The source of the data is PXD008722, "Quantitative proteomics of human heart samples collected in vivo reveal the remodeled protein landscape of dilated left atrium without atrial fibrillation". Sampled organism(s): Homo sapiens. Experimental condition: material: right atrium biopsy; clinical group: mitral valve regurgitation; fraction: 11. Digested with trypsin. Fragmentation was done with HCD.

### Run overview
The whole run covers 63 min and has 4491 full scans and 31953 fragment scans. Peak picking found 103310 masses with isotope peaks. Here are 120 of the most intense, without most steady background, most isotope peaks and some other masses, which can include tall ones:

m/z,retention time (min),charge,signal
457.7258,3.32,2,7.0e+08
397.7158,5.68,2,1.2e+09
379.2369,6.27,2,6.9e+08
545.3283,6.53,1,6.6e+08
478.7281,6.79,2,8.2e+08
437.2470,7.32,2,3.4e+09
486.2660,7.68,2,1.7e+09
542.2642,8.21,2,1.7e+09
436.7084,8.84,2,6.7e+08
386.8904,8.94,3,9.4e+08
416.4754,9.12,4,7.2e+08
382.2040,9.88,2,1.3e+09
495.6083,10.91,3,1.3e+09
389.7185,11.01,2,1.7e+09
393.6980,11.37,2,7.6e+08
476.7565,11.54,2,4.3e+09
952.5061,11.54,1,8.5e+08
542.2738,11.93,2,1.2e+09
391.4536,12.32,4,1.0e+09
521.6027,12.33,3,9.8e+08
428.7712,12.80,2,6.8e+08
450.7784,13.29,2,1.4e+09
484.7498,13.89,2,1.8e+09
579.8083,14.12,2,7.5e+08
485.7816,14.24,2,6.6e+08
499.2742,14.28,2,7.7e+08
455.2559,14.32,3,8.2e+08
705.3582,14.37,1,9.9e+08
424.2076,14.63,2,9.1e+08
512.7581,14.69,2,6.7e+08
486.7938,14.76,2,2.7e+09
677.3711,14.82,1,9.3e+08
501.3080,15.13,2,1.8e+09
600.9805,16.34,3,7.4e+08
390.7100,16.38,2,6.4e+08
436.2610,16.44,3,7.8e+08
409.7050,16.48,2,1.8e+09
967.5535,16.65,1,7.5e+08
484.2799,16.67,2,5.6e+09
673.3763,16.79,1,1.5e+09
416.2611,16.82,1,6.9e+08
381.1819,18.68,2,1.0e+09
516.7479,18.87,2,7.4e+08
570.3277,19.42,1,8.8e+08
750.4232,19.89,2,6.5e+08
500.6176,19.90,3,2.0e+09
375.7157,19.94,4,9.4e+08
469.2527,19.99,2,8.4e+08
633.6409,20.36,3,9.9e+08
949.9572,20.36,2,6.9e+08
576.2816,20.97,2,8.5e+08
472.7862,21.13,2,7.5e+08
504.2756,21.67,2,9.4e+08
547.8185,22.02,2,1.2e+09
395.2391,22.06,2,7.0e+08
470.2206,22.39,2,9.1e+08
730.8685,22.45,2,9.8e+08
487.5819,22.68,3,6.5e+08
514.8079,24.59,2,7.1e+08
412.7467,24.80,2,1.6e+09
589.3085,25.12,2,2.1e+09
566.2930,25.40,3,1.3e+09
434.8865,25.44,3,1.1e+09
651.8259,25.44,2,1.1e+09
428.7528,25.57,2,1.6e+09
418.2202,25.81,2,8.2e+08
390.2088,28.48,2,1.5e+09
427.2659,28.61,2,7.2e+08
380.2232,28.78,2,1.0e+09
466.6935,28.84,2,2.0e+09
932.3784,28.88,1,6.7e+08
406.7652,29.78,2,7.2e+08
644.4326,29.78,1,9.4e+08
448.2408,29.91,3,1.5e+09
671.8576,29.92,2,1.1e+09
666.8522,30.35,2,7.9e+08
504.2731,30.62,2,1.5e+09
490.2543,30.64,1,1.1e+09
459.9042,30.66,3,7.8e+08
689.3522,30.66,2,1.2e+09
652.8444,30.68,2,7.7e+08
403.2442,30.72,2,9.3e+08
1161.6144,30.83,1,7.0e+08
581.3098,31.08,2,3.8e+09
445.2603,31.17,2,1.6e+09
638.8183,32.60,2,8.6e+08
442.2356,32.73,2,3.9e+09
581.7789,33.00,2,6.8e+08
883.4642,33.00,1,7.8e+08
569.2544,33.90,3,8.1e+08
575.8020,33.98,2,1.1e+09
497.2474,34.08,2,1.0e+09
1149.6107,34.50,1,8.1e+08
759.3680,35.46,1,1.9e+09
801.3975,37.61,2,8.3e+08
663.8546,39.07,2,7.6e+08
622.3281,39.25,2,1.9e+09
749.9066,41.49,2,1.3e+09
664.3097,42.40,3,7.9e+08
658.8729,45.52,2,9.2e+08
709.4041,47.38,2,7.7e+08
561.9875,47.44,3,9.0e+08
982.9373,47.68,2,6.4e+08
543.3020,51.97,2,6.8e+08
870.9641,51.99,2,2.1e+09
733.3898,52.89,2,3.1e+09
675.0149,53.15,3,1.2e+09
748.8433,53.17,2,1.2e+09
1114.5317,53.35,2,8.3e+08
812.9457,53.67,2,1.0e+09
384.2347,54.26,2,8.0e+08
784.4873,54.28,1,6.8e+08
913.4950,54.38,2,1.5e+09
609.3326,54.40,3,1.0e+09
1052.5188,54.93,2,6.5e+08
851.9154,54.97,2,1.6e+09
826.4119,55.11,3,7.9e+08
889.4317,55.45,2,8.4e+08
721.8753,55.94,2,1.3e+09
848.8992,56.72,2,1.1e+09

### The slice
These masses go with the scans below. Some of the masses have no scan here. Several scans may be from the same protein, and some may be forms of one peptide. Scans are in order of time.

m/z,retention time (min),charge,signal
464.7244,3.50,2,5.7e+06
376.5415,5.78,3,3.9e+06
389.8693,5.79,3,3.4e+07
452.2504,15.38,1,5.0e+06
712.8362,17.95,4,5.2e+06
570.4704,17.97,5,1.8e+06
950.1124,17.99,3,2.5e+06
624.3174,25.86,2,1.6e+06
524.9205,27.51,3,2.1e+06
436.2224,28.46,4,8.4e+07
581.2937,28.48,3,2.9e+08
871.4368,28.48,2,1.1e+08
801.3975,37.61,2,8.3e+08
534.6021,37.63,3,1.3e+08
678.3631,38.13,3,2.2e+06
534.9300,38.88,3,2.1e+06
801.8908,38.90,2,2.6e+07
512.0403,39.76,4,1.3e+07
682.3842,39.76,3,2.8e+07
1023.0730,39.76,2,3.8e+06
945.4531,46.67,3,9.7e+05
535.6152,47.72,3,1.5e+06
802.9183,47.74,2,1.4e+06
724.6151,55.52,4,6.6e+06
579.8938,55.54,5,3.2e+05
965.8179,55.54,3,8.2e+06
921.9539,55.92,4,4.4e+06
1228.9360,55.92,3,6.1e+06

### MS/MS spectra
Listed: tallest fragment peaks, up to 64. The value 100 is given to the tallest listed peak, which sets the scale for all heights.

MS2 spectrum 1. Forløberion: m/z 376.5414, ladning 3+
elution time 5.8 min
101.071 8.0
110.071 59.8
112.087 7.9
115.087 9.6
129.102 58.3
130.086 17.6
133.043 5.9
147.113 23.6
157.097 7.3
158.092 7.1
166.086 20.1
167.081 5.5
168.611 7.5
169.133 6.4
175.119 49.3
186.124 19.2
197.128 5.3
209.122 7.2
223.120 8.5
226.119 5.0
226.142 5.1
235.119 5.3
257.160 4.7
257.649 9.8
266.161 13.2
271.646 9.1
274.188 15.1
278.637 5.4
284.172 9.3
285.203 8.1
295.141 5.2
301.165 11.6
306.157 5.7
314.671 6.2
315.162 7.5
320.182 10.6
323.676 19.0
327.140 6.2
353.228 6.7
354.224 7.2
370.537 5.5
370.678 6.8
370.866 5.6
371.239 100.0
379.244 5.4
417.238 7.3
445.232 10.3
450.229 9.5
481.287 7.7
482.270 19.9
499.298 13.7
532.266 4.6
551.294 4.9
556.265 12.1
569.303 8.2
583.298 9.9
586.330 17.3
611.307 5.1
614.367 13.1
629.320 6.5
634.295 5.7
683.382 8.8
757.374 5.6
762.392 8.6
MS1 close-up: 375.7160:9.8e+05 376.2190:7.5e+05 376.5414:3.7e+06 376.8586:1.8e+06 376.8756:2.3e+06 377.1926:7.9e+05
Putative peptide: RKC(+57.02)PSQPVR, probability 0.99
From: Procollagen C-endopeptidase enhancer 1 (PCOLCE, Q15113)
Peak assignments:
101.071 8.0 = imm(Q)
110.071 59.8 = none
112.087 7.9 = imm(R-NH3)
115.087 9.6 = none
129.102 58.3 = none
130.086 17.6 = none
133.043 5.9 = imm(C(cam))
147.113 23.6 = none
157.097 7.3 = none
158.092 7.1 = y1-NH3
166.086 20.1 = none
167.081 5.5 = none
168.611 7.5 = none
169.133 6.4 = internal PV-CO
175.119 49.3 = y1
186.124 19.2 = y3^2
197.128 5.3 = internal PV
209.122 7.2 = none
223.120 8.5 = b3^2
226.119 5.0 = internal QP
226.142 5.1 = none
235.119 5.3 = none
257.160 4.7 = y2-NH3
257.649 9.8 = none
266.161 13.2 = none
271.646 9.1 = b4^2
274.188 15.1 = y2
278.637 5.4 = none
284.172 9.3 = none
285.203 8.1 = b2
295.141 5.2 = none
301.165 11.6 = none
306.157 5.7 = b5-H2O^2
314.671 6.2 = none
315.162 7.5 = b5^2
320.182 10.6 = none
323.676 19.0 = none
327.140 6.2 = none
353.228 6.7 = y3-H2O
354.224 7.2 = none
370.537 5.5 = parent-H2O^3
370.678 6.8 = b6-NH3^2
370.866 5.6 = parent-NH3^3
371.239 100.0 = y3
379.244 5.4 = none
417.238 7.3 = a3
445.232 10.3 = b3
450.229 9.5 = none
481.287 7.7 = y4-H2O
482.270 19.9 = y4-NH3
499.298 13.7 = y4
532.266 4.6 = none
551.294 4.9 = none
556.265 12.1 = none
569.303 8.2 = y5-NH3
583.298 9.9 = none
586.330 17.3 = y5
611.307 5.1 = b5-H2O
614.367 13.1 = none
629.320 6.5 = b5
634.295 5.7 = none
683.382 8.8 = y6
757.374 5.6 = b6
762.392 8.6 = none

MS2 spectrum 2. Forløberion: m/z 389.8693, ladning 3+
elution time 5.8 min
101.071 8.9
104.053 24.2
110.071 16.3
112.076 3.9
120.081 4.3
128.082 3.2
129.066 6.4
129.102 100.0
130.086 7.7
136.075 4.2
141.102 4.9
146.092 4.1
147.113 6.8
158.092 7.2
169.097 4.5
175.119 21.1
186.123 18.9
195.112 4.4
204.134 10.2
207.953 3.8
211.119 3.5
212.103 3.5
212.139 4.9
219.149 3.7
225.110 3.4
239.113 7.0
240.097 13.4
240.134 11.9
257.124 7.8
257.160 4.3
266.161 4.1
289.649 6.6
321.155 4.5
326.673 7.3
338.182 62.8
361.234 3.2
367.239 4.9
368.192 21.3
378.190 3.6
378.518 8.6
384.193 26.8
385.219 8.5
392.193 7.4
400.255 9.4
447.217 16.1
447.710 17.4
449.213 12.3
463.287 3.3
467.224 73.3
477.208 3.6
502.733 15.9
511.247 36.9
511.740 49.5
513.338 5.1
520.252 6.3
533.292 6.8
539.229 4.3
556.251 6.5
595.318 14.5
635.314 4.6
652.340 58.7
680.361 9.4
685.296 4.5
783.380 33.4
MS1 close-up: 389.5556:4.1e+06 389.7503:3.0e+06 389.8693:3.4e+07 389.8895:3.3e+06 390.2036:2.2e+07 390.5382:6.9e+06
Putative peptide: KQQMGKEYR, probability 0.99
From: 14-3-3 protein beta/alpha (YWHAB, P31946)
Peak assignments:
101.071 8.9 = imm(Q)
104.053 24.2 = imm(M)
110.071 16.3 = none
112.076 3.9 = none
120.081 4.3 = b2-H2O^2
128.082 3.2 = none
129.066 6.4 = none
129.102 100.0 = none
130.086 7.7 = none
136.075 4.2 = imm(Y)
141.102 4.9 = none
146.092 4.1 = none
147.113 6.8 = none
158.092 7.2 = y1-NH3
169.097 4.5 = none
175.119 21.1 = y1
186.123 18.9 = internal GK
195.112 4.4 = none
204.134 10.2 = none
207.953 3.8 = none
211.119 3.5 = none
212.103 3.5 = none
212.139 4.9 = none
219.149 3.7 = none
225.110 3.4 = y3-H2O^2
239.113 7.0 = none
240.097 13.4 = none
240.134 11.9 = b2-NH3
257.124 7.8 = internal QQ
257.160 4.3 = b2
266.161 4.1 = none
289.649 6.6 = y4-NH3^2
321.155 4.5 = y2-NH3
326.673 7.3 = y5^2
338.182 62.8 = y2
361.234 3.2 = none
367.239 4.9 = none
368.192 21.3 = b3-NH3
378.190 3.6 = none
378.518 8.6 = none
384.193 26.8 = parent-NH3^3
385.219 8.5 = b3
392.193 7.4 = y6^2
400.255 9.4 = none
447.217 16.1 = y7-H2O^2
447.710 17.4 = y7-NH3^2
449.213 12.3 = y3-H2O
463.287 3.3 = none
467.224 73.3 = y3
477.208 3.6 = none
502.733 15.9 = none
511.247 36.9 = y8-H2O^2
511.740 49.5 = y8-NH3^2
513.338 5.1 = none
520.252 6.3 = y8^2
533.292 6.8 = none
539.229 4.3 = none
556.251 6.5 = b5-NH3
595.318 14.5 = y4
635.314 4.6 = y5-NH3
652.340 58.7 = y5
680.361 9.4 = none
685.296 4.5 = none
783.380 33.4 = y6

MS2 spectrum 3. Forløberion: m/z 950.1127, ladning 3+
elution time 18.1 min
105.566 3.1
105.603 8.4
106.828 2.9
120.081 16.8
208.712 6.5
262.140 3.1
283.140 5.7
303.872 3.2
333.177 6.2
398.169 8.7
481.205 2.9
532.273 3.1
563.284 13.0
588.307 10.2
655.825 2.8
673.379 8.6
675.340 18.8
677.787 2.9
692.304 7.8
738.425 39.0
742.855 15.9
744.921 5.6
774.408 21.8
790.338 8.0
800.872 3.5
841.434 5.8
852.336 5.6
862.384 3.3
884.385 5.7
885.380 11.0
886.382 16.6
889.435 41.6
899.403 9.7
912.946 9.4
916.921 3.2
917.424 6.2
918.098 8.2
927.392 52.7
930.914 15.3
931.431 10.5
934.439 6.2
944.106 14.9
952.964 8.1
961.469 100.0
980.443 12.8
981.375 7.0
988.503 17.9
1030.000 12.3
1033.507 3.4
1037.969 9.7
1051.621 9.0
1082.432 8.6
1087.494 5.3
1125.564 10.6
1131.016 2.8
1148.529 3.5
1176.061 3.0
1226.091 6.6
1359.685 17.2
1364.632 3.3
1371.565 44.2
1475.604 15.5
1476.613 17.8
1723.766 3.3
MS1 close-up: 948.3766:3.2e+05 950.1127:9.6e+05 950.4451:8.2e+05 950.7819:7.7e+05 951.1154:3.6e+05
Putative peptide: PGQDTYQHPPKDSSGQHVDVSPTSQR, probability 0.99
From: Aconitate hydratase, mitochondrial (ACO2, Q99798)
Peak assignments:
105.566 3.1 = none
105.603 8.4 = none
106.828 2.9 = none
120.081 16.8 = none
208.712 6.5 = none
262.140 3.1 = none
283.140 5.7 = b3
303.872 3.2 = none
333.177 6.2 = none
398.169 8.7 = b4
481.205 2.9 = b5-H2O
532.273 3.1 = none
563.284 13.0 = y10^2
588.307 10.2 = y5
655.825 2.8 = y12^2
673.379 8.6 = none
675.340 18.8 = y6
677.787 2.9 = none
692.304 7.8 = none
738.425 39.0 = none
742.855 15.9 = y14^2
744.921 5.6 = none
774.408 21.8 = y7
790.338 8.0 = b7
800.872 3.5 = none
841.434 5.8 = none
852.336 5.6 = none
862.384 3.3 = b16^2
884.385 5.7 = none
885.380 11.0 = none
886.382 16.6 = none
889.435 41.6 = y8
899.403 9.7 = a8
912.946 9.4 = y17^2
916.921 3.2 = none
917.424 6.2 = none
918.098 8.2 = none
927.392 52.7 = b8
930.914 15.3 = b17^2
931.431 10.5 = none
934.439 6.2 = none
944.106 14.9 = parent-H2O^3
952.964 8.1 = y18-NH3^2
961.469 100.0 = y18^2
980.443 12.8 = b18^2
981.375 7.0 = none
988.503 17.9 = y9
1030.000 12.3 = y19^2
1033.507 3.4 = none
1037.969 9.7 = b19^2
1051.621 9.0 = none
1082.432 8.6 = none
1087.494 5.3 = b20^2
1125.564 10.6 = y10
1131.016 2.8 = b21^2
1148.529 3.5 = none
1176.061 3.0 = none
1226.091 6.6 = y22^2
1359.685 17.2 = none
1364.632 3.3 = b12
1371.565 44.2 = none
1475.604 15.5 = none
1476.613 17.8 = none
1723.766 3.3 = b16

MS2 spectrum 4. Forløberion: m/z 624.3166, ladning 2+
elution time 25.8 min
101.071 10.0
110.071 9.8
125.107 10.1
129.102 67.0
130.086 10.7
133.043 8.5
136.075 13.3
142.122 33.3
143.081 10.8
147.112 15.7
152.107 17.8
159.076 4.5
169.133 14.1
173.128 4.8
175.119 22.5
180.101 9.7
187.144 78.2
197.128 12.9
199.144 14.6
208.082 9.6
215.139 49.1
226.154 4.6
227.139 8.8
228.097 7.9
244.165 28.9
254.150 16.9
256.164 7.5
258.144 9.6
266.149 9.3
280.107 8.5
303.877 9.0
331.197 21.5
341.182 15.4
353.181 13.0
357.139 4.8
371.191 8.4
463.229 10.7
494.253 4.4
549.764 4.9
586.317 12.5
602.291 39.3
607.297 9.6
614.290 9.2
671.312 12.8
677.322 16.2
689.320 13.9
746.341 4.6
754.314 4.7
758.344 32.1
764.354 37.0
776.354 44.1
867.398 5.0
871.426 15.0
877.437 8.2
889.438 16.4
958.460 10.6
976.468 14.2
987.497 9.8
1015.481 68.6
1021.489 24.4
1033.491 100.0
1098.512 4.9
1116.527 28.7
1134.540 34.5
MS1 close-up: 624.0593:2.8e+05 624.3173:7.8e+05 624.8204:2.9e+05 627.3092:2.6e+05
Putative peptide: LTGSLSGWS(+27.99)SPK, probability 0.85; something else, probability 0.15
From: Aconitate hydratase, mitochondrial (ACO2, Q99798)
Peak assignments:
101.071 10.0 = none
110.071 9.8 = none
125.107 10.1 = none
129.102 67.0 = y1-H2O
130.086 10.7 = y1-NH3
133.043 8.5 = none
136.075 13.3 = none
142.122 33.3 = none
143.081 10.8 = none
147.112 15.7 = y1
152.107 17.8 = none
159.076 4.5 = internal TG
169.133 14.1 = none
173.128 4.8 = none
175.119 22.5 = none
180.101 9.7 = none
187.144 78.2 = a2
197.128 12.9 = b2-H2O
199.144 14.6 = none
208.082 9.6 = none
215.139 49.1 = b2
226.154 4.6 = y2-H2O
227.139 8.8 = y2-NH3
228.097 7.9 = none
244.165 28.9 = y2
254.150 16.9 = b3-H2O
256.164 7.5 = none
258.144 9.6 = internal GSL
266.149 9.3 = none
280.107 8.5 = none
303.877 9.0 = none
331.197 21.5 = y3
341.182 15.4 = b4-H2O
353.181 13.0 = none
357.139 4.8 = none
371.191 8.4 = none
463.229 10.7 = none
494.253 4.4 = none
549.764 4.9 = none
586.317 12.5 = none
602.291 39.3 = none
607.297 9.6 = none
614.290 9.2 = y5-H2O
671.312 12.8 = y6-H2O
677.322 16.2 = none
689.320 13.9 = y6
746.341 4.6 = none
754.314 4.7 = none
758.344 32.1 = y7-H2O
764.354 37.0 = none
776.354 44.1 = y7
867.398 5.0 = none
871.426 15.0 = y8-H2O
877.437 8.2 = none
889.438 16.4 = y8
958.460 10.6 = y9-H2O
976.468 14.2 = y9
987.497 9.8 = none
1015.481 68.6 = y10-H2O
1021.489 24.4 = none
1033.491 100.0 = y10
1098.512 4.9 = none
1116.527 28.7 = y11-H2O
1134.540 34.5 = y11

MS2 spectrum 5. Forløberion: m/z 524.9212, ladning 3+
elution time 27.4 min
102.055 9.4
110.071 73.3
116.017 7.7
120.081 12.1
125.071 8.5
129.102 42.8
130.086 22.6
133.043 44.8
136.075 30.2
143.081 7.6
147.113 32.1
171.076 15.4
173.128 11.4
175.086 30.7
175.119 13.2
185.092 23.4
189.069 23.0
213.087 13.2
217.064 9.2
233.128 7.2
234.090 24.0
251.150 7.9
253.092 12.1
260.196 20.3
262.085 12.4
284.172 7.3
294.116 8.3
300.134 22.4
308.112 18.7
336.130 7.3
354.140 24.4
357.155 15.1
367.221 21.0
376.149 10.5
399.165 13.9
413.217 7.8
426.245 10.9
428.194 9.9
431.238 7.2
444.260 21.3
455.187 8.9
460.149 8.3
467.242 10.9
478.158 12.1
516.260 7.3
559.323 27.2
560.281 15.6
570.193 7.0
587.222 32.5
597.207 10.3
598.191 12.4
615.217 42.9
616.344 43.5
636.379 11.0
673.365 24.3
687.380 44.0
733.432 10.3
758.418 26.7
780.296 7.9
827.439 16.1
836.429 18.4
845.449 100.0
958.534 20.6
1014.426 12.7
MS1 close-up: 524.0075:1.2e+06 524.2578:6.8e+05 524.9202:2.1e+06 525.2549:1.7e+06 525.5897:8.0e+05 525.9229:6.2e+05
Putative peptide: C(+57.02)TTDHISAAGPW(+15.99)LK, probability 0.65; C(+57.02)TTDHISAAGP(+15.99)WLK, probability 0.10; something else, probability 0.25
From: Aconitate hydratase, mitochondrial (ACO2, Q99798), if the peptide is right
Peak assignments for the first candidate:
102.055 9.4 = none
110.071 73.3 = imm(H)
116.017 7.7 = none
120.081 12.1 = none
125.071 8.5 = none
129.102 42.8 = y1-H2O
130.086 22.6 = y1-NH3
133.043 44.8 = a1
136.075 30.2 = none
143.081 7.6 = internal AA
147.113 32.1 = y1
171.076 15.4 = none
173.128 11.4 = none
175.086 30.7 = none
175.119 13.2 = none
185.092 23.4 = none
189.069 23.0 = none
213.087 13.2 = none
217.064 9.2 = none
233.128 7.2 = none
234.090 24.0 = a2
251.150 7.9 = internal HI
253.092 12.1 = internal DH
260.196 20.3 = y2
262.085 12.4 = b2
284.172 7.3 = none
294.116 8.3 = none
300.134 22.4 = internal PW(+15.99)
308.112 18.7 = b5^2
336.130 7.3 = internal TDH-H2O
354.140 24.4 = internal TDH
357.155 15.1 = internal GPW(+15.99)
367.221 21.0 = none
376.149 10.5 = none
399.165 13.9 = b7-H2O^2
413.217 7.8 = internal PW(+15.99)L
426.245 10.9 = none
428.194 9.9 = internal AGPW(+15.99)
431.238 7.2 = none
444.260 21.3 = y3-H2O
455.187 8.9 = internal TTDH
460.149 8.3 = b4-H2O
467.242 10.9 = none
478.158 12.1 = b4
516.260 7.3 = none
559.323 27.2 = y4
560.281 15.6 = none
570.193 7.0 = none
587.222 32.5 = a5
597.207 10.3 = b5-H2O
598.191 12.4 = none
615.217 42.9 = b5
616.344 43.5 = y5
636.379 11.0 = none
673.365 24.3 = none
687.380 44.0 = y6
733.432 10.3 = none
758.418 26.7 = y7
780.296 7.9 = none
827.439 16.1 = y8-H2O
836.429 18.4 = none
845.449 100.0 = y8
958.534 20.6 = y9
1014.426 12.7 = b10

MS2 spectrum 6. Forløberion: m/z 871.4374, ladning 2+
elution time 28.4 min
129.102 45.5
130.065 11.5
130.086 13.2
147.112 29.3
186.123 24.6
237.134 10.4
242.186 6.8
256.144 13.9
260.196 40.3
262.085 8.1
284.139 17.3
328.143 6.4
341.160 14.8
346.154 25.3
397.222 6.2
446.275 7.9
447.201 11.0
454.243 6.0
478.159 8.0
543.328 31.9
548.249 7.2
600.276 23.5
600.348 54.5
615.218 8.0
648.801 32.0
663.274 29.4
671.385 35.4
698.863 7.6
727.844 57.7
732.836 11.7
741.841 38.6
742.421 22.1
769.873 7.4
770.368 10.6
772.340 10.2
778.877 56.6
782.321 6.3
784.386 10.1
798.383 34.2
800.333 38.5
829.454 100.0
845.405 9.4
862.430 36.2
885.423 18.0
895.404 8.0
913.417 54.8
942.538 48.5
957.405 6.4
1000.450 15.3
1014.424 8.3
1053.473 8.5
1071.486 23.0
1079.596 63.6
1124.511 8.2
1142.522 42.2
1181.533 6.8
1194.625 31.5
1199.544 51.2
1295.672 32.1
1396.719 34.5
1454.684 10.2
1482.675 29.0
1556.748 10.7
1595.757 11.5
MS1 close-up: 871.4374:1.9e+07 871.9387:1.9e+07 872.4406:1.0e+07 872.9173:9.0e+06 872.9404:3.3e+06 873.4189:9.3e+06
Putative peptide: GKC(+57.02)TTDHISAAGPWLK, probability 0.99
From: Aconitate hydratase, mitochondrial (ACO2, Q99798)
Peak assignments:
129.102 45.5 = y1-H2O
130.065 11.5 = none
130.086 13.2 = y1-NH3
147.112 29.3 = y1
186.123 24.6 = b2
237.134 10.4 = none
242.186 6.8 = y2-H2O
256.144 13.9 = internal PW-CO
260.196 40.3 = y2
262.085 8.1 = internal C(+57.02)T
284.139 17.3 = internal PW
328.143 6.4 = b3-H2O
341.160 14.8 = internal GPW
346.154 25.3 = b3
397.222 6.2 = internal PWL
446.275 7.9 = y3
447.201 11.0 = b4
454.243 6.0 = internal GPWL
478.159 8.0 = internal C(+57.02)TTD
543.328 31.9 = y4
548.249 7.2 = b5
600.276 23.5 = b12^2
600.348 54.5 = y5
615.218 8.0 = none
648.801 32.0 = b13^2
663.274 29.4 = b6
671.385 35.4 = y6
698.863 7.6 = y13^2
727.844 57.7 = none
732.836 11.7 = b14-H2O^2
741.841 38.6 = b14^2
742.421 22.1 = y7
769.873 7.4 = y14-H2O^2
770.368 10.6 = y14-NH3^2
772.340 10.2 = a7
778.877 56.6 = y14^2
782.321 6.3 = b7-H2O
784.386 10.1 = none
798.383 34.2 = b15^2
800.333 38.5 = b7
829.454 100.0 = y8
845.405 9.4 = none
862.430 36.2 = parent-H2O^2
885.423 18.0 = a8
895.404 8.0 = b8-H2O
913.417 54.8 = b8
942.538 48.5 = y9
957.405 6.4 = none
1000.450 15.3 = b9
1014.424 8.3 = none
1053.473 8.5 = b10-H2O
1071.486 23.0 = b10
1079.596 63.6 = y10
1124.511 8.2 = b11-H2O
1142.522 42.2 = b11
1181.533 6.8 = b12-H2O
1194.625 31.5 = y11
1199.544 51.2 = b12
1295.672 32.1 = y12
1396.719 34.5 = y13
1454.684 10.2 = a14
1482.675 29.0 = b14
1556.748 10.7 = y14
1595.757 11.5 = b15

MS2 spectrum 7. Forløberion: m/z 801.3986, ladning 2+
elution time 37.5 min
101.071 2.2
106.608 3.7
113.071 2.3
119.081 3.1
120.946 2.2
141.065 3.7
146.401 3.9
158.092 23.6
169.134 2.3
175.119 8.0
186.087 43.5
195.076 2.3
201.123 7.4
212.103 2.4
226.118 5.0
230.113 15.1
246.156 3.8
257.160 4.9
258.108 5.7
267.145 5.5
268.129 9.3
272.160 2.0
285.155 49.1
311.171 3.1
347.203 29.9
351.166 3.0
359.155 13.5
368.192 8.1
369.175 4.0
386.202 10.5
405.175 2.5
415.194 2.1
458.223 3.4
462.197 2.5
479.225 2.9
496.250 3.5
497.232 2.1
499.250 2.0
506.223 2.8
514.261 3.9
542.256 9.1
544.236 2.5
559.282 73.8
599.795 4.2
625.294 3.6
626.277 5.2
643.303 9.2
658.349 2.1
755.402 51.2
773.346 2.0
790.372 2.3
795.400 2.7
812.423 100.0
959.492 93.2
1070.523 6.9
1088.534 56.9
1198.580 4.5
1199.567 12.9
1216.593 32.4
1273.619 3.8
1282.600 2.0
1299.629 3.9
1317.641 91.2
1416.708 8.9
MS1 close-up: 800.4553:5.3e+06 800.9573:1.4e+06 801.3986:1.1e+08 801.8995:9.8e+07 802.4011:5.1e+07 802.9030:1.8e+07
Putative peptide: NAVTQEFGPVPDTAR, probability 0.99
From: Aconitate hydratase, mitochondrial (ACO2, Q99798)
Peak assignments:
101.071 2.2 = imm(Q)
106.608 3.7 = none
113.071 2.3 = none
119.081 3.1 = none
120.946 2.2 = none
141.065 3.7 = none
146.401 3.9 = none
158.092 23.6 = a2
169.134 2.3 = none
175.119 8.0 = y1
186.087 43.5 = b2
195.076 2.3 = none
201.123 7.4 = internal VT
212.103 2.4 = internal TQ-H2O
226.118 5.0 = none
230.113 15.1 = internal TQ
246.156 3.8 = y2
257.160 4.9 = a3
258.108 5.7 = internal QE
267.145 5.5 = b3-H2O
268.129 9.3 = b3-NH3
272.160 2.0 = internal AVT
285.155 49.1 = b3
311.171 3.1 = none
347.203 29.9 = y3
351.166 3.0 = none
359.155 13.5 = internal TQE
368.192 8.1 = b4-H2O
369.175 4.0 = b4-NH3
386.202 10.5 = b4
405.175 2.5 = internal QEF
415.194 2.1 = none
458.223 3.4 = internal VTQE
462.197 2.5 = internal QEFG
479.225 2.9 = none
496.250 3.5 = b5-H2O
497.232 2.1 = b5-NH3
499.250 2.0 = none
506.223 2.8 = internal TQEF
514.261 3.9 = b5
542.256 9.1 = y5-NH3
544.236 2.5 = none
559.282 73.8 = y5
599.795 4.2 = y11-H2O^2
625.294 3.6 = b6-H2O
626.277 5.2 = b6-NH3
643.303 9.2 = b6
658.349 2.1 = y6
755.402 51.2 = y7
773.346 2.0 = b7-NH3
790.372 2.3 = b7
795.400 2.7 = y8-NH3
812.423 100.0 = y8
959.492 93.2 = y9
1070.523 6.9 = y10-H2O
1088.534 56.9 = y10
1198.580 4.5 = y11-H2O
1199.567 12.9 = y11-NH3
1216.593 32.4 = y11
1273.619 3.8 = none
1282.600 2.0 = none
1299.629 3.9 = y12-H2O
1317.641 91.2 = y12
1416.708 8.9 = y13

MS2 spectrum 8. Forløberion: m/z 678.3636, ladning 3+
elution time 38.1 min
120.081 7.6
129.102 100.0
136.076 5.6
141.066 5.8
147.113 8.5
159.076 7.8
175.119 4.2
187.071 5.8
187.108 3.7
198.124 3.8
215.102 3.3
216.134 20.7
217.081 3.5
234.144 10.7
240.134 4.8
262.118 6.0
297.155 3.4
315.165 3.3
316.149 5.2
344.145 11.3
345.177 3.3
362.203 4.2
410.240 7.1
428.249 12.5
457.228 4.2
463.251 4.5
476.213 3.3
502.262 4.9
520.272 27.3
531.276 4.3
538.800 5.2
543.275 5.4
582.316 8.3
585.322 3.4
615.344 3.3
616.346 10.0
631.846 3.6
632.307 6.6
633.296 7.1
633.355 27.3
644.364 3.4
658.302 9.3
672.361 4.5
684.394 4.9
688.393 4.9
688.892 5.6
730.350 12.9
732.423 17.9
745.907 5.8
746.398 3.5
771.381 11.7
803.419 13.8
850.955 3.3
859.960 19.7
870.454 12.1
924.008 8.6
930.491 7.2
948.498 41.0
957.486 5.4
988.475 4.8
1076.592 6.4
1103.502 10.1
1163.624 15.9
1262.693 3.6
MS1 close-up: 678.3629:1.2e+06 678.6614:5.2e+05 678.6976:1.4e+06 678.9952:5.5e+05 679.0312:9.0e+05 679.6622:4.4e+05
Putative peptide: GEKLDDLVSKSEVLGTQSK, probability 0.99
From: Synaptobrevin homolog YKT6 (YKT6, O15498)
Peak assignments:
120.081 7.6 = none
129.102 100.0 = y1-H2O
136.076 5.6 = none
141.066 5.8 = none
147.113 8.5 = y1
159.076 7.8 = a2
175.119 4.2 = none
187.071 5.8 = b2
187.108 3.7 = internal VS
198.124 3.8 = none
215.102 3.3 = none
216.134 20.7 = y2-H2O
217.081 3.5 = internal SE
234.144 10.7 = y2
240.134 4.8 = none
262.118 6.0 = none
297.155 3.4 = b3-H2O
315.165 3.3 = b3
316.149 5.2 = internal SEV
344.145 11.3 = internal LDD
345.177 3.3 = y3-NH3
362.203 4.2 = y3
410.240 7.1 = b4-H2O
428.249 12.5 = b4
457.228 4.2 = internal LDDL
463.251 4.5 = y4
476.213 3.3 = none
502.262 4.9 = y5-H2O
520.272 27.3 = y5
531.276 4.3 = none
538.800 5.2 = y10^2
543.275 5.4 = b5
582.316 8.3 = y11^2
585.322 3.4 = none
615.344 3.3 = y6-H2O
616.346 10.0 = none
631.846 3.6 = y12^2
632.307 6.6 = none
633.296 7.1 = none
633.355 27.3 = y6
644.364 3.4 = none
658.302 9.3 = b6
672.361 4.5 = parent-H2O^3
684.394 4.9 = none
688.393 4.9 = y13^2
688.892 5.6 = y13^2 isotope
730.350 12.9 = none
732.423 17.9 = y7
745.907 5.8 = y14^2
746.398 3.5 = none
771.381 11.7 = b7
803.419 13.8 = y15^2
850.955 3.3 = y16-H2O^2
859.960 19.7 = y16^2
870.454 12.1 = b8
924.008 8.6 = y17^2
930.491 7.2 = y9-H2O
948.498 41.0 = y9
957.486 5.4 = b9
988.475 4.8 = none
1076.592 6.4 = y10
1103.502 10.1 = none
1163.624 15.9 = y11
1262.693 3.6 = y12

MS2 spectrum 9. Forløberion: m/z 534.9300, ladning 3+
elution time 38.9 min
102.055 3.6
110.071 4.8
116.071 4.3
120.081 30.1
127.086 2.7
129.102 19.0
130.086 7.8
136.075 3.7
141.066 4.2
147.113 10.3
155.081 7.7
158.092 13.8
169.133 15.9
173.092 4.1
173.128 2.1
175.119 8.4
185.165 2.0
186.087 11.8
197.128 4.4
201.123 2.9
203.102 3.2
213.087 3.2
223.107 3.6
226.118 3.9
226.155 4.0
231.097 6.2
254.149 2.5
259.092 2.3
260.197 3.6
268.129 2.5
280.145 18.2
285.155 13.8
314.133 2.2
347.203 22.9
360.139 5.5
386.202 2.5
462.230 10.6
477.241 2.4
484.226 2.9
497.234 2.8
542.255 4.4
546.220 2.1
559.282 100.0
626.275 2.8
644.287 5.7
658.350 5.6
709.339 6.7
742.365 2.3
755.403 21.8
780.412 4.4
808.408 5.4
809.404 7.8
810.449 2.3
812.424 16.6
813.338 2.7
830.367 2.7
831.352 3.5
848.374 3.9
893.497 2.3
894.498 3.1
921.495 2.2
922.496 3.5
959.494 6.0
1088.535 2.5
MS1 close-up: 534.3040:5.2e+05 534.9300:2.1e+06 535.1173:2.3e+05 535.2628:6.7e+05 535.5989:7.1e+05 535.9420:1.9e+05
Compared with scan 7, this peptide measures about 0.99 Da heavier. Recurring here: that scan's y1, y3, y5, y6, y7, y8, y9 and y10. Moved by the same mass: scan 7's b6 to 644.287.
Putative peptide: NAVTQ(+0.98)EFGPVPDTAR, probability 0.99
From: Aconitate hydratase, mitochondrial (ACO2, Q99798)
Peak assignments:
102.055 3.6 = imm(E)
110.071 4.8 = none
116.071 4.3 = none
120.081 30.1 = imm(F)
127.086 2.7 = internal GP-CO
129.102 19.0 = none
130.086 7.8 = none
136.075 3.7 = none
141.066 4.2 = none
147.113 10.3 = none
155.081 7.7 = internal GP
158.092 13.8 = a2
169.133 15.9 = internal PV-CO
173.092 4.1 = internal TA
173.128 2.1 = internal VT-CO
175.119 8.4 = y1
185.165 2.0 = none
186.087 11.8 = b2
197.128 4.4 = internal PV
201.123 2.9 = internal VT
203.102 3.2 = internal TQ(+0.98)-CO
213.087 3.2 = internal PD
223.107 3.6 = y4-NH3^2
226.118 3.9 = none
226.155 4.0 = none
231.097 6.2 = internal TQ(+0.98)
254.149 2.5 = internal GPV
259.092 2.3 = internal Q(+0.98)E
260.197 3.6 = none
268.129 2.5 = b3-NH3
280.145 18.2 = y5^2
285.155 13.8 = b3
314.133 2.2 = internal PDT
347.203 22.9 = y3
360.139 5.5 = internal TQ(+0.98)E
386.202 2.5 = b4
462.230 10.6 = y4
477.241 2.4 = none
484.226 2.9 = none
497.234 2.8 = b5-H2O
542.255 4.4 = y5-NH3
546.220 2.1 = none
559.282 100.0 = y5
626.275 2.8 = b6-H2O
644.287 5.7 = b6
658.350 5.6 = y6
709.339 6.7 = none
742.365 2.3 = none
755.403 21.8 = y7
780.412 4.4 = none
808.408 5.4 = none
809.404 7.8 = none
810.449 2.3 = none
812.424 16.6 = y8
813.338 2.7 = none
830.367 2.7 = b8-H2O
831.352 3.5 = b8-NH3
848.374 3.9 = b8
893.497 2.3 = none
894.498 3.1 = none
921.495 2.2 = none
922.496 3.5 = none
959.494 6.0 = y9
1088.535 2.5 = y10

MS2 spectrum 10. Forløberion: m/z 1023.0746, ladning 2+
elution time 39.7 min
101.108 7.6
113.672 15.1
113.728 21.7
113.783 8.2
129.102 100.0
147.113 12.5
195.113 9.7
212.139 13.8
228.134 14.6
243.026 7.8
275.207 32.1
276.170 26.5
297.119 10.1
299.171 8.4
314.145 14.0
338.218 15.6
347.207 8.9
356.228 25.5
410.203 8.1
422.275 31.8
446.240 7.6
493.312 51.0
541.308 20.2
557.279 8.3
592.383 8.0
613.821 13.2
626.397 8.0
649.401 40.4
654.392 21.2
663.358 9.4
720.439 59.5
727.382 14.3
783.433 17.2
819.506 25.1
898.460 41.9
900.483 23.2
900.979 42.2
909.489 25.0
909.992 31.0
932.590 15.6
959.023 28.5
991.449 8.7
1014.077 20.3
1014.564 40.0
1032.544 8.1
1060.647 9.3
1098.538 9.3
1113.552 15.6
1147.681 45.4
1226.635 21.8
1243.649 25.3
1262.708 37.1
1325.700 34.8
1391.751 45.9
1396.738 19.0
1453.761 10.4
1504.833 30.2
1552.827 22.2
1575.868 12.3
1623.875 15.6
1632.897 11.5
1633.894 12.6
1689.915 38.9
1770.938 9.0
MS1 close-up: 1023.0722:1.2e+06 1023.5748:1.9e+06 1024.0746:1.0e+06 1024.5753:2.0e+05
Putative peptide: KVQGGALEDSQLVAGVAFKK, probability 0.99
From: T-complex protein 1 subunit eta (CCT7, Q99832)
Peak assignments:
101.108 7.6 = a1
113.672 15.1 = none
113.728 21.7 = none
113.783 8.2 = none
129.102 100.0 = y1-H2O
147.113 12.5 = y1
195.113 9.7 = none
212.139 13.8 = none
228.134 14.6 = internal VQ
243.026 7.8 = none
275.207 32.1 = y2
276.170 26.5 = internal FK
297.119 10.1 = none
299.171 8.4 = internal GGAL
314.145 14.0 = internal QGGA
338.218 15.6 = b3-H2O
347.207 8.9 = internal AFK
356.228 25.5 = b3
410.203 8.1 = none
422.275 31.8 = y3
446.240 7.6 = none
493.312 51.0 = y4
541.308 20.2 = b6
557.279 8.3 = b11^2
592.383 8.0 = y5
613.821 13.2 = b12^2
626.397 8.0 = a7
649.401 40.4 = y6
654.392 21.2 = b7
663.358 9.4 = b13^2
720.439 59.5 = y7
727.382 14.3 = b15^2
783.433 17.2 = b8
819.506 25.1 = y8
898.460 41.9 = b9
900.483 23.2 = y18-H2O^2
900.979 42.2 = y18-NH3^2
909.489 25.0 = y18^2
909.992 31.0 = y18^2 isotope
932.590 15.6 = y9
959.023 28.5 = y19^2
991.449 8.7 = none
1014.077 20.3 = none
1014.564 40.0 = parent-NH3^2
1032.544 8.1 = none
1060.647 9.3 = y10
1098.538 9.3 = none
1113.552 15.6 = b11
1147.681 45.4 = y11
1226.635 21.8 = b12
1243.649 25.3 = none
1262.708 37.1 = y12
1325.700 34.8 = b13
1391.751 45.9 = y13
1396.738 19.0 = b14
1453.761 10.4 = b15
1504.833 30.2 = y14
1552.827 22.2 = b16
1575.868 12.3 = y15
1623.875 15.6 = b17
1632.897 11.5 = y16
1633.894 12.6 = y16 isotope
1689.915 38.9 = y17
1770.938 9.0 = b18

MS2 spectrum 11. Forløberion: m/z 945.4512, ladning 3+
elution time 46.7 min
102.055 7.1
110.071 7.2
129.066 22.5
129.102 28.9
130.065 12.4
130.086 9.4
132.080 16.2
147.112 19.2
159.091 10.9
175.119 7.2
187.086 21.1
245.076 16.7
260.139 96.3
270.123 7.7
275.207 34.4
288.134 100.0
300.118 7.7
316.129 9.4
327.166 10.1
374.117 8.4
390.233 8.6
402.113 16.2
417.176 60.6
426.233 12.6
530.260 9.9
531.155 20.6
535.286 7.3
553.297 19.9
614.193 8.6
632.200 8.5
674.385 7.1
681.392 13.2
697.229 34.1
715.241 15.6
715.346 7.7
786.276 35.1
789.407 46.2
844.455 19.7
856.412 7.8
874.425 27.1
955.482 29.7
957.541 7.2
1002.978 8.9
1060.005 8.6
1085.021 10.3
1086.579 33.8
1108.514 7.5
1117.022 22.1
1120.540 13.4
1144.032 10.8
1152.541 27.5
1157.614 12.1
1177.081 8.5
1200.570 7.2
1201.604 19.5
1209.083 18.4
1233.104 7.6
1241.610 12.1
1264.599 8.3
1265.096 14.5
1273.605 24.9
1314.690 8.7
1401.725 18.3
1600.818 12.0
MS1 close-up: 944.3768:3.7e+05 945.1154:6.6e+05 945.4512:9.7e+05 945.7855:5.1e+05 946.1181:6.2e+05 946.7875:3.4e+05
Putative peptide: TWELANNM(+15.99)QEAQSIDEIYKYDKK via the M+1 peak, probability 0.99
From: COP9 signalosome complex subunit 5 (COPS5, Q92905)
Peak assignments:
102.055 7.1 = imm(E)
110.071 7.2 = none
129.066 22.5 = none
129.102 28.9 = y1-H2O
130.065 12.4 = none
130.086 9.4 = y1-NH3
132.080 16.2 = none
147.112 19.2 = y1
159.091 10.9 = imm(W)
175.119 7.2 = none
187.086 21.1 = none
245.076 16.7 = internal DE
260.139 96.3 = a2
270.123 7.7 = b2-H2O
275.207 34.4 = y2
288.134 100.0 = b2
300.118 7.7 = none
316.129 9.4 = internal WE
327.166 10.1 = none
374.117 8.4 = none
390.233 8.6 = y3
402.113 16.2 = none
417.176 60.6 = b3
426.233 12.6 = none
530.260 9.9 = b4
531.155 20.6 = none
535.286 7.3 = y4-H2O
553.297 19.9 = y4
614.193 8.6 = none
632.200 8.5 = none
674.385 7.1 = none
681.392 13.2 = y5
697.229 34.1 = none
715.241 15.6 = none
715.346 7.7 = b6
786.276 35.1 = none
789.407 46.2 = none
844.455 19.7 = y6
856.412 7.8 = none
874.425 27.1 = none
955.482 29.7 = none
957.541 7.2 = y7
1002.978 8.9 = y16^2
1060.005 8.6 = y17^2
1085.021 10.3 = y18-CH4SO^2
1086.579 33.8 = y8
1108.514 7.5 = y18-NH3^2
1117.022 22.1 = y18^2
1120.540 13.4 = y19-CH4SO^2
1144.032 10.8 = y19-NH3^2
1152.541 27.5 = y19^2
1157.614 12.1 = none
1177.081 8.5 = y20-CH4SO^2
1200.570 7.2 = y20-NH3^2
1201.604 19.5 = y9
1209.083 18.4 = y20^2
1233.104 7.6 = none
1241.610 12.1 = y21-CH4SO^2
1264.599 8.3 = y21-H2O^2
1265.096 14.5 = y21-NH3^2
1273.605 24.9 = y21^2
1314.690 8.7 = y10
1401.725 18.3 = y11
1600.818 12.0 = y13

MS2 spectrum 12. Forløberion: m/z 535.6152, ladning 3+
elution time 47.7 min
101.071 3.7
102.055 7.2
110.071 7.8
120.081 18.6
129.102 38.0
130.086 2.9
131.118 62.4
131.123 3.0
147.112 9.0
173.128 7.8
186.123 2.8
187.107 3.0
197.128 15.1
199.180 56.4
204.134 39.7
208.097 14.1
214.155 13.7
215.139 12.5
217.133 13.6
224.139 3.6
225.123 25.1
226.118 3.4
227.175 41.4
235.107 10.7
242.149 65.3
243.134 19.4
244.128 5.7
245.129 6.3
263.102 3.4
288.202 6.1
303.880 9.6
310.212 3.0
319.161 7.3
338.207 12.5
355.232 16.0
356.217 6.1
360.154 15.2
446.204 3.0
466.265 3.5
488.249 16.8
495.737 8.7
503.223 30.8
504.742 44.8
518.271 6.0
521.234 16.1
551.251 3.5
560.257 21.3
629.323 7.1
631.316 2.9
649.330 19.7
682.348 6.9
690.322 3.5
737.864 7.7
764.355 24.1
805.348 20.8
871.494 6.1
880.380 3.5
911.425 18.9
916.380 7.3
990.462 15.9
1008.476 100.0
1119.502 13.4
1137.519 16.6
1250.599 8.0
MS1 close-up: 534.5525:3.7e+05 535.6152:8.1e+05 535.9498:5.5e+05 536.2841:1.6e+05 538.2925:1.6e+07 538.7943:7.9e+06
Putative peptide: LQLLEPFDKW(+15.99)DGK, probability 0.90
From: Aconitate hydratase, mitochondrial (ACO2, Q99798)
Peak assignments:
101.071 3.7 = imm(Q)
102.055 7.2 = imm(E)
110.071 7.8 = none
120.081 18.6 = imm(F)
129.102 38.0 = y1-H2O
130.086 2.9 = y1-NH3
131.118 62.4 = none
131.123 3.0 = none
147.112 9.0 = y1
173.128 7.8 = none
186.123 2.8 = y2-H2O
187.107 3.0 = y2-NH3
197.128 15.1 = none
199.180 56.4 = internal LL-CO
204.134 39.7 = y2
208.097 14.1 = none
214.155 13.7 = a2
215.139 12.5 = internal LE-CO
217.133 13.6 = internal PF-CO
224.139 3.6 = b2-H2O
225.123 25.1 = b2-NH3
226.118 3.4 = none
227.175 41.4 = internal LL
235.107 10.7 = internal FD-CO
242.149 65.3 = b2
243.134 19.4 = internal LE
244.128 5.7 = internal DK
245.129 6.3 = internal PF
263.102 3.4 = internal FD
288.202 6.1 = none
303.880 9.6 = none
310.212 3.0 = none
319.161 7.3 = y3
338.207 12.5 = b3-NH3
355.232 16.0 = b3
356.217 6.1 = internal LLE
360.154 15.2 = internal PFD
446.204 3.0 = internal DKW(+15.99)
466.265 3.5 = none
488.249 16.8 = internal PFDK
495.737 8.7 = y8-H2O^2
503.223 30.8 = y4-H2O
504.742 44.8 = y8^2
518.271 6.0 = none
521.234 16.1 = y4
551.251 3.5 = none
560.257 21.3 = y9-H2O^2
629.323 7.1 = none
631.316 2.9 = y5-H2O
649.330 19.7 = y5
682.348 6.9 = y11^2
690.322 3.5 = internal PFDKW(+15.99)
737.864 7.7 = y12-NH3^2
764.355 24.1 = y6
805.348 20.8 = internal PFDKW(+15.99)D
871.494 6.1 = none
880.380 3.5 = none
911.425 18.9 = y7
916.380 7.3 = none
990.462 15.9 = y8-H2O
1008.476 100.0 = y8
1119.502 13.4 = y9-H2O
1137.519 16.6 = y9
1250.599 8.0 = y10

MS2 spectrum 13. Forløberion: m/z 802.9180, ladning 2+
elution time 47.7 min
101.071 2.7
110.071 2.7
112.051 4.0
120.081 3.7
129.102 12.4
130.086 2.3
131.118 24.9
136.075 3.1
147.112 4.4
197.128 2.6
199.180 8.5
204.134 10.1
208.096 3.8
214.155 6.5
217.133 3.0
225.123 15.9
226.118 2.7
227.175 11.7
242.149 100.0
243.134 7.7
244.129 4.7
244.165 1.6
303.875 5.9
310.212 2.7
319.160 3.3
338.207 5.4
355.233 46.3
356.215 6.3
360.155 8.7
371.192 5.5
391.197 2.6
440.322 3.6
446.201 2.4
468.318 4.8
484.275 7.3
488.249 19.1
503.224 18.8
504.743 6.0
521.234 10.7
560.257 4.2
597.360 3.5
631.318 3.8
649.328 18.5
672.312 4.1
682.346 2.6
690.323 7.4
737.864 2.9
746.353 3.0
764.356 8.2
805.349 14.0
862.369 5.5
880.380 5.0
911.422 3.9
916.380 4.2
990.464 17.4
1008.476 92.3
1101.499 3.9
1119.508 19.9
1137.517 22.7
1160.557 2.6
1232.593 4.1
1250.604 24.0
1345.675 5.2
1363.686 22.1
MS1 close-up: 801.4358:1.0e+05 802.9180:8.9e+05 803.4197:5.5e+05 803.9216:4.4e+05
The same neutral mass as scan 12, in a different charge state and at about the same time. Shared peaks include that scan's y5, y6, y7, y8, y8^2, y9, y10 and y11^2.
Putative peptide: LQLLEPFDKW(+15.99)DGK, probability 0.90
From: Aconitate hydratase, mitochondrial (ACO2, Q99798)
Peak assignments:
101.071 2.7 = imm(Q)
110.071 2.7 = none
112.051 4.0 = none
120.081 3.7 = imm(F)
129.102 12.4 = y1-H2O
130.086 2.3 = y1-NH3
131.118 24.9 = none
136.075 3.1 = none
147.112 4.4 = y1
197.128 2.6 = none
199.180 8.5 = internal LL-CO
204.134 10.1 = y2
208.096 3.8 = none
214.155 6.5 = a2
217.133 3.0 = none
225.123 15.9 = b2-NH3
226.118 2.7 = none
227.175 11.7 = internal LL
242.149 100.0 = b2
243.134 7.7 = internal LE
244.129 4.7 = internal DK
244.165 1.6 = none
303.875 5.9 = none
310.212 2.7 = none
319.160 3.3 = y3
338.207 5.4 = b3-NH3
355.233 46.3 = b3
356.215 6.3 = internal LLE
360.155 8.7 = internal PFD
371.192 5.5 = none
391.197 2.6 = internal FDK
440.322 3.6 = a4
446.201 2.4 = internal DKW(+15.99)
468.318 4.8 = b4
484.275 7.3 = internal QLLE
488.249 19.1 = internal PFDK
503.224 18.8 = y4-H2O
504.743 6.0 = y8^2
521.234 10.7 = y4
560.257 4.2 = y9-H2O^2
597.360 3.5 = b5
631.318 3.8 = y5-H2O
649.328 18.5 = y5
672.312 4.1 = none
682.346 2.6 = y11^2
690.323 7.4 = internal PFDKW(+15.99)
737.864 2.9 = y12-NH3^2
746.353 3.0 = none
764.356 8.2 = y6
805.349 14.0 = internal PFDKW(+15.99)D
862.369 5.5 = none
880.380 5.0 = none
911.422 3.9 = y7
916.380 4.2 = none
990.464 17.4 = y8-H2O
1008.476 92.3 = y8
1101.499 3.9 = none
1119.508 19.9 = y9-H2O
1137.517 22.7 = y9
1160.557 2.6 = none
1232.593 4.1 = y10-H2O
1250.604 24.0 = y10
1345.675 5.2 = y11-H2O
1363.686 22.1 = y11

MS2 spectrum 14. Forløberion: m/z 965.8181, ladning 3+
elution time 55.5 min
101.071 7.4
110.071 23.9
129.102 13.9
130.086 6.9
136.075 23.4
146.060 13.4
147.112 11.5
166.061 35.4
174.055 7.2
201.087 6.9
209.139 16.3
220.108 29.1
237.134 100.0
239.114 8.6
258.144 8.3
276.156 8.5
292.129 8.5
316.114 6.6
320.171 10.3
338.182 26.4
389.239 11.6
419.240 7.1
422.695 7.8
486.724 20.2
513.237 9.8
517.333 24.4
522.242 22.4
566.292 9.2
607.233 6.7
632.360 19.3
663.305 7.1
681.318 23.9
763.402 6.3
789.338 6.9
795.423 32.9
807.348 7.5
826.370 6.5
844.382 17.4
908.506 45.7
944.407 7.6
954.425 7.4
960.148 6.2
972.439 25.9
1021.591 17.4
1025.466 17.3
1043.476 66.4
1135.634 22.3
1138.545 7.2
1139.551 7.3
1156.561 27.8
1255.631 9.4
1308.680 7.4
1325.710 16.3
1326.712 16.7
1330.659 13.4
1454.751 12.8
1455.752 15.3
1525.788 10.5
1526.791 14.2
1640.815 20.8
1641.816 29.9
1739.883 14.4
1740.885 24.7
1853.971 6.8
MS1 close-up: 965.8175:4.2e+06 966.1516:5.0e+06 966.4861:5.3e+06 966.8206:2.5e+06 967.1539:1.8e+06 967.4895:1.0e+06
Putative peptide: VHTVEDYQAIVDAEW(+3.99)NILYDKLEK, probability 0.90
From: T-complex protein 1 subunit eta (CCT7, Q99832)
Peak assignments:
101.071 7.4 = imm(Q)
110.071 23.9 = imm(H)
129.102 13.9 = y1-H2O
130.086 6.9 = y1-NH3
136.075 23.4 = imm(Y)
146.060 13.4 = none
147.112 11.5 = y1
166.061 35.4 = none
174.055 7.2 = none
201.087 6.9 = internal AE
209.139 16.3 = a2
220.108 29.1 = none
237.134 100.0 = b2
239.114 8.6 = internal HT
258.144 8.3 = y2-H2O
276.156 8.5 = y2
292.129 8.5 = internal YQ
316.114 6.6 = internal DAE
320.171 10.3 = b3-H2O
338.182 26.4 = b3
389.239 11.6 = y3
419.240 7.1 = b4-H2O
422.695 7.8 = b7^2
486.724 20.2 = b8^2
513.237 9.8 = b9-H2O^2
517.333 24.4 = y4
522.242 22.4 = b9^2
566.292 9.2 = b5
607.233 6.7 = none
632.360 19.3 = y5
663.305 7.1 = b6-H2O
681.318 23.9 = b6
763.402 6.3 = y12^2
789.338 6.9 = none
795.423 32.9 = y6
807.348 7.5 = none
826.370 6.5 = b7-H2O
844.382 17.4 = b7
908.506 45.7 = y7
944.407 7.6 = none
954.425 7.4 = b8-H2O
960.148 6.2 = parent-NH3^3
972.439 25.9 = b8
1021.591 17.4 = y8
1025.466 17.3 = b9-H2O
1043.476 66.4 = b9
1135.634 22.3 = y9
1138.545 7.2 = b10-H2O
1139.551 7.3 = b10-H2O isotope
1156.561 27.8 = b10
1255.631 9.4 = b11
1308.680 7.4 = y10-NH3
1325.710 16.3 = y10
1326.712 16.7 = y10 isotope
1330.659 13.4 = none
1454.751 12.8 = y11
1455.752 15.3 = y11 isotope
1525.788 10.5 = y12
1526.791 14.2 = y12 isotope
1640.815 20.8 = y13
1641.816 29.9 = y13 isotope
1739.883 14.4 = y14
1740.885 24.7 = y14 isotope
1853.971 6.8 = none

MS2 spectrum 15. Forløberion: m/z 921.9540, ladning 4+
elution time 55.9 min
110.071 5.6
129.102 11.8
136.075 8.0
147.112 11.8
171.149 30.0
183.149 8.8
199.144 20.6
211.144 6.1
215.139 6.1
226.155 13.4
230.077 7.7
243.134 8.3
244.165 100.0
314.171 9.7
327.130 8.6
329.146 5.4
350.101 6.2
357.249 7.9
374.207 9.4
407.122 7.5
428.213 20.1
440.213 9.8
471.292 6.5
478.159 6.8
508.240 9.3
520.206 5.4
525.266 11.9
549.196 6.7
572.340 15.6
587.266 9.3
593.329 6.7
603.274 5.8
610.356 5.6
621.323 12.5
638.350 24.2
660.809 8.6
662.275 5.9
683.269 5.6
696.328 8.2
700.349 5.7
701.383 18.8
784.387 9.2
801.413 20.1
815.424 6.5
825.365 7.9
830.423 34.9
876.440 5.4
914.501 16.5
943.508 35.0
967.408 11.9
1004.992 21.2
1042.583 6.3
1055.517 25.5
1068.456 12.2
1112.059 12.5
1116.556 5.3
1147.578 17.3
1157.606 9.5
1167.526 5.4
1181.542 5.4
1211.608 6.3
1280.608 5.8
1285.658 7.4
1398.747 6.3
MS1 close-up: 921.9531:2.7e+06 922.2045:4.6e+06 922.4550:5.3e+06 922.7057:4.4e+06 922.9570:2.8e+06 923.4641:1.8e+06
Putative peptide: VVDNPIYLSDM(+15.99)GAALTGAESHELQDVLEETNIPK, probability 0.99
From: Lon protease homolog, mitochondrial (LONP1, P36776)
Peak assignments:
110.071 5.6 = imm(H)
129.102 11.8 = y1-H2O
136.075 8.0 = imm(Y)
147.112 11.8 = y1
171.149 30.0 = a2
183.149 8.8 = internal PI-CO
199.144 20.6 = b2
211.144 6.1 = internal PI
215.139 6.1 = internal LT
226.155 13.4 = y2-H2O
230.077 7.7 = internal DN
243.134 8.3 = internal EL
244.165 100.0 = y2
314.171 9.7 = b3
327.130 8.6 = internal DNP
329.146 5.4 = internal VDN
350.101 6.2 = internal SDM(+15.99)
357.249 7.9 = y3
374.207 9.4 = internal PIY
407.122 7.5 = internal SDM(+15.99)G
428.213 20.1 = b4
440.213 9.8 = internal DNPI
471.292 6.5 = y4
478.159 6.8 = none
508.240 9.3 = b5-NH3
520.206 5.4 = none
525.266 11.9 = b5
549.196 6.7 = none
572.340 15.6 = y5
587.266 9.3 = none
593.329 6.7 = none
603.274 5.8 = none
610.356 5.6 = a6
621.323 12.5 = b6-NH3
638.350 24.2 = b6
660.809 8.6 = none
662.275 5.9 = none
683.269 5.6 = none
696.328 8.2 = none
700.349 5.7 = none
701.383 18.8 = y6
784.387 9.2 = b7-NH3
801.413 20.1 = b7
815.424 6.5 = none
825.365 7.9 = none
830.423 34.9 = y7
876.440 5.4 = y15^2
914.501 16.5 = b8
943.508 35.0 = y8
967.408 11.9 = none
1004.992 21.2 = y18^2
1042.583 6.3 = y9
1055.517 25.5 = y19^2
1068.456 12.2 = none
1112.059 12.5 = y20^2
1116.556 5.3 = b10
1147.578 17.3 = y21^2
1157.606 9.5 = y10
1167.526 5.4 = none
1181.542 5.4 = none
1211.608 6.3 = y23^2
1280.608 5.8 = none
1285.658 7.4 = y11
1398.747 6.3 = y12

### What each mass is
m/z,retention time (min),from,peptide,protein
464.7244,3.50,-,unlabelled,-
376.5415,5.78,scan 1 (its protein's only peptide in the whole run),RKC(+57.02)PSQPVR,PCOLCE (rests on one peptide)
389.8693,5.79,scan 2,KQQMGKEYR,YWHAB
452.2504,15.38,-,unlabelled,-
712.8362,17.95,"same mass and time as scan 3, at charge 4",PGQDTYQHPPKDSSGQHVDVSPTSQR,ACO2
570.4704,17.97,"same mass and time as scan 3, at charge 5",PGQDTYQHPPKDSSGQHVDVSPTSQR,ACO2
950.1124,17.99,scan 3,PGQDTYQHPPKDSSGQHVDVSPTSQR,ACO2
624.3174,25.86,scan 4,LTGSLSGWS(+27.99)SPK,ACO2
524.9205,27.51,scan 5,C(+57.02)TTDHISAAGPW(+15.99)LK (uncertain),"ACO2, if the peptide is right"
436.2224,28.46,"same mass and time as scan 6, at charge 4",GKC(+57.02)TTDHISAAGPWLK,ACO2
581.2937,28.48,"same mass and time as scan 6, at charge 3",GKC(+57.02)TTDHISAAGPWLK,ACO2
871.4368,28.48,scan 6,GKC(+57.02)TTDHISAAGPWLK,ACO2
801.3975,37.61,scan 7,NAVTQEFGPVPDTAR,ACO2
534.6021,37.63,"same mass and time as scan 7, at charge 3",NAVTQEFGPVPDTAR,ACO2
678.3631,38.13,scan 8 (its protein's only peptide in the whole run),GEKLDDLVSKSEVLGTQSK,YKT6 (rests on one peptide)
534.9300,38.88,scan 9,NAVTQ(+0.98)EFGPVPDTAR,ACO2
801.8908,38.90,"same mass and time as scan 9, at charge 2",NAVTQ(+0.98)EFGPVPDTAR,ACO2
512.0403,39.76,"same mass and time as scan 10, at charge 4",KVQGGALEDSQLVAGVAFKK,CCT7
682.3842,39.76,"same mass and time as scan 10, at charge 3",KVQGGALEDSQLVAGVAFKK,CCT7
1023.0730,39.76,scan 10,KVQGGALEDSQLVAGVAFKK,CCT7
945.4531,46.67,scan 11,TWELANNM(+15.99)QEAQSIDEIYKYDKK via the M+1 peak,COPS5
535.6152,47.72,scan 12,LQLLEPFDKW(+15.99)DGK,ACO2
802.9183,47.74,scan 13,LQLLEPFDKW(+15.99)DGK,ACO2
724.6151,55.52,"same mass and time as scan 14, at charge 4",VHTVEDYQAIVDAEW(+3.99)NILYDKLEK,CCT7
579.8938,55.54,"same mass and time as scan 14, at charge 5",VHTVEDYQAIVDAEW(+3.99)NILYDKLEK,CCT7
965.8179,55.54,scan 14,VHTVEDYQAIVDAEW(+3.99)NILYDKLEK,CCT7
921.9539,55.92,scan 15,VVDNPIYLSDM(+15.99)GAALTGAESHELQDVLEETNIPK,LONP1
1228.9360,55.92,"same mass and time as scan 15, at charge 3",VVDNPIYLSDM(+15.99)GAALTGAESHELQDVLEETNIPK,LONP1

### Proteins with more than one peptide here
- Scans 3, 4, 6, 7, 9, 12 and 13: 5 peptides of Aconitate hydratase, mitochondrial (ACO2, Q99798). These scans cover residues 234-245, 539-577, 590-605 and 634-648 of its 780 residues. Scan 5 may belong here too.
- Scans 10 and 14: 2 peptides of T-complex protein 1 subunit eta (CCT7, Q99832). These scans cover residues 199-218 and 257-280 of its 543 residues.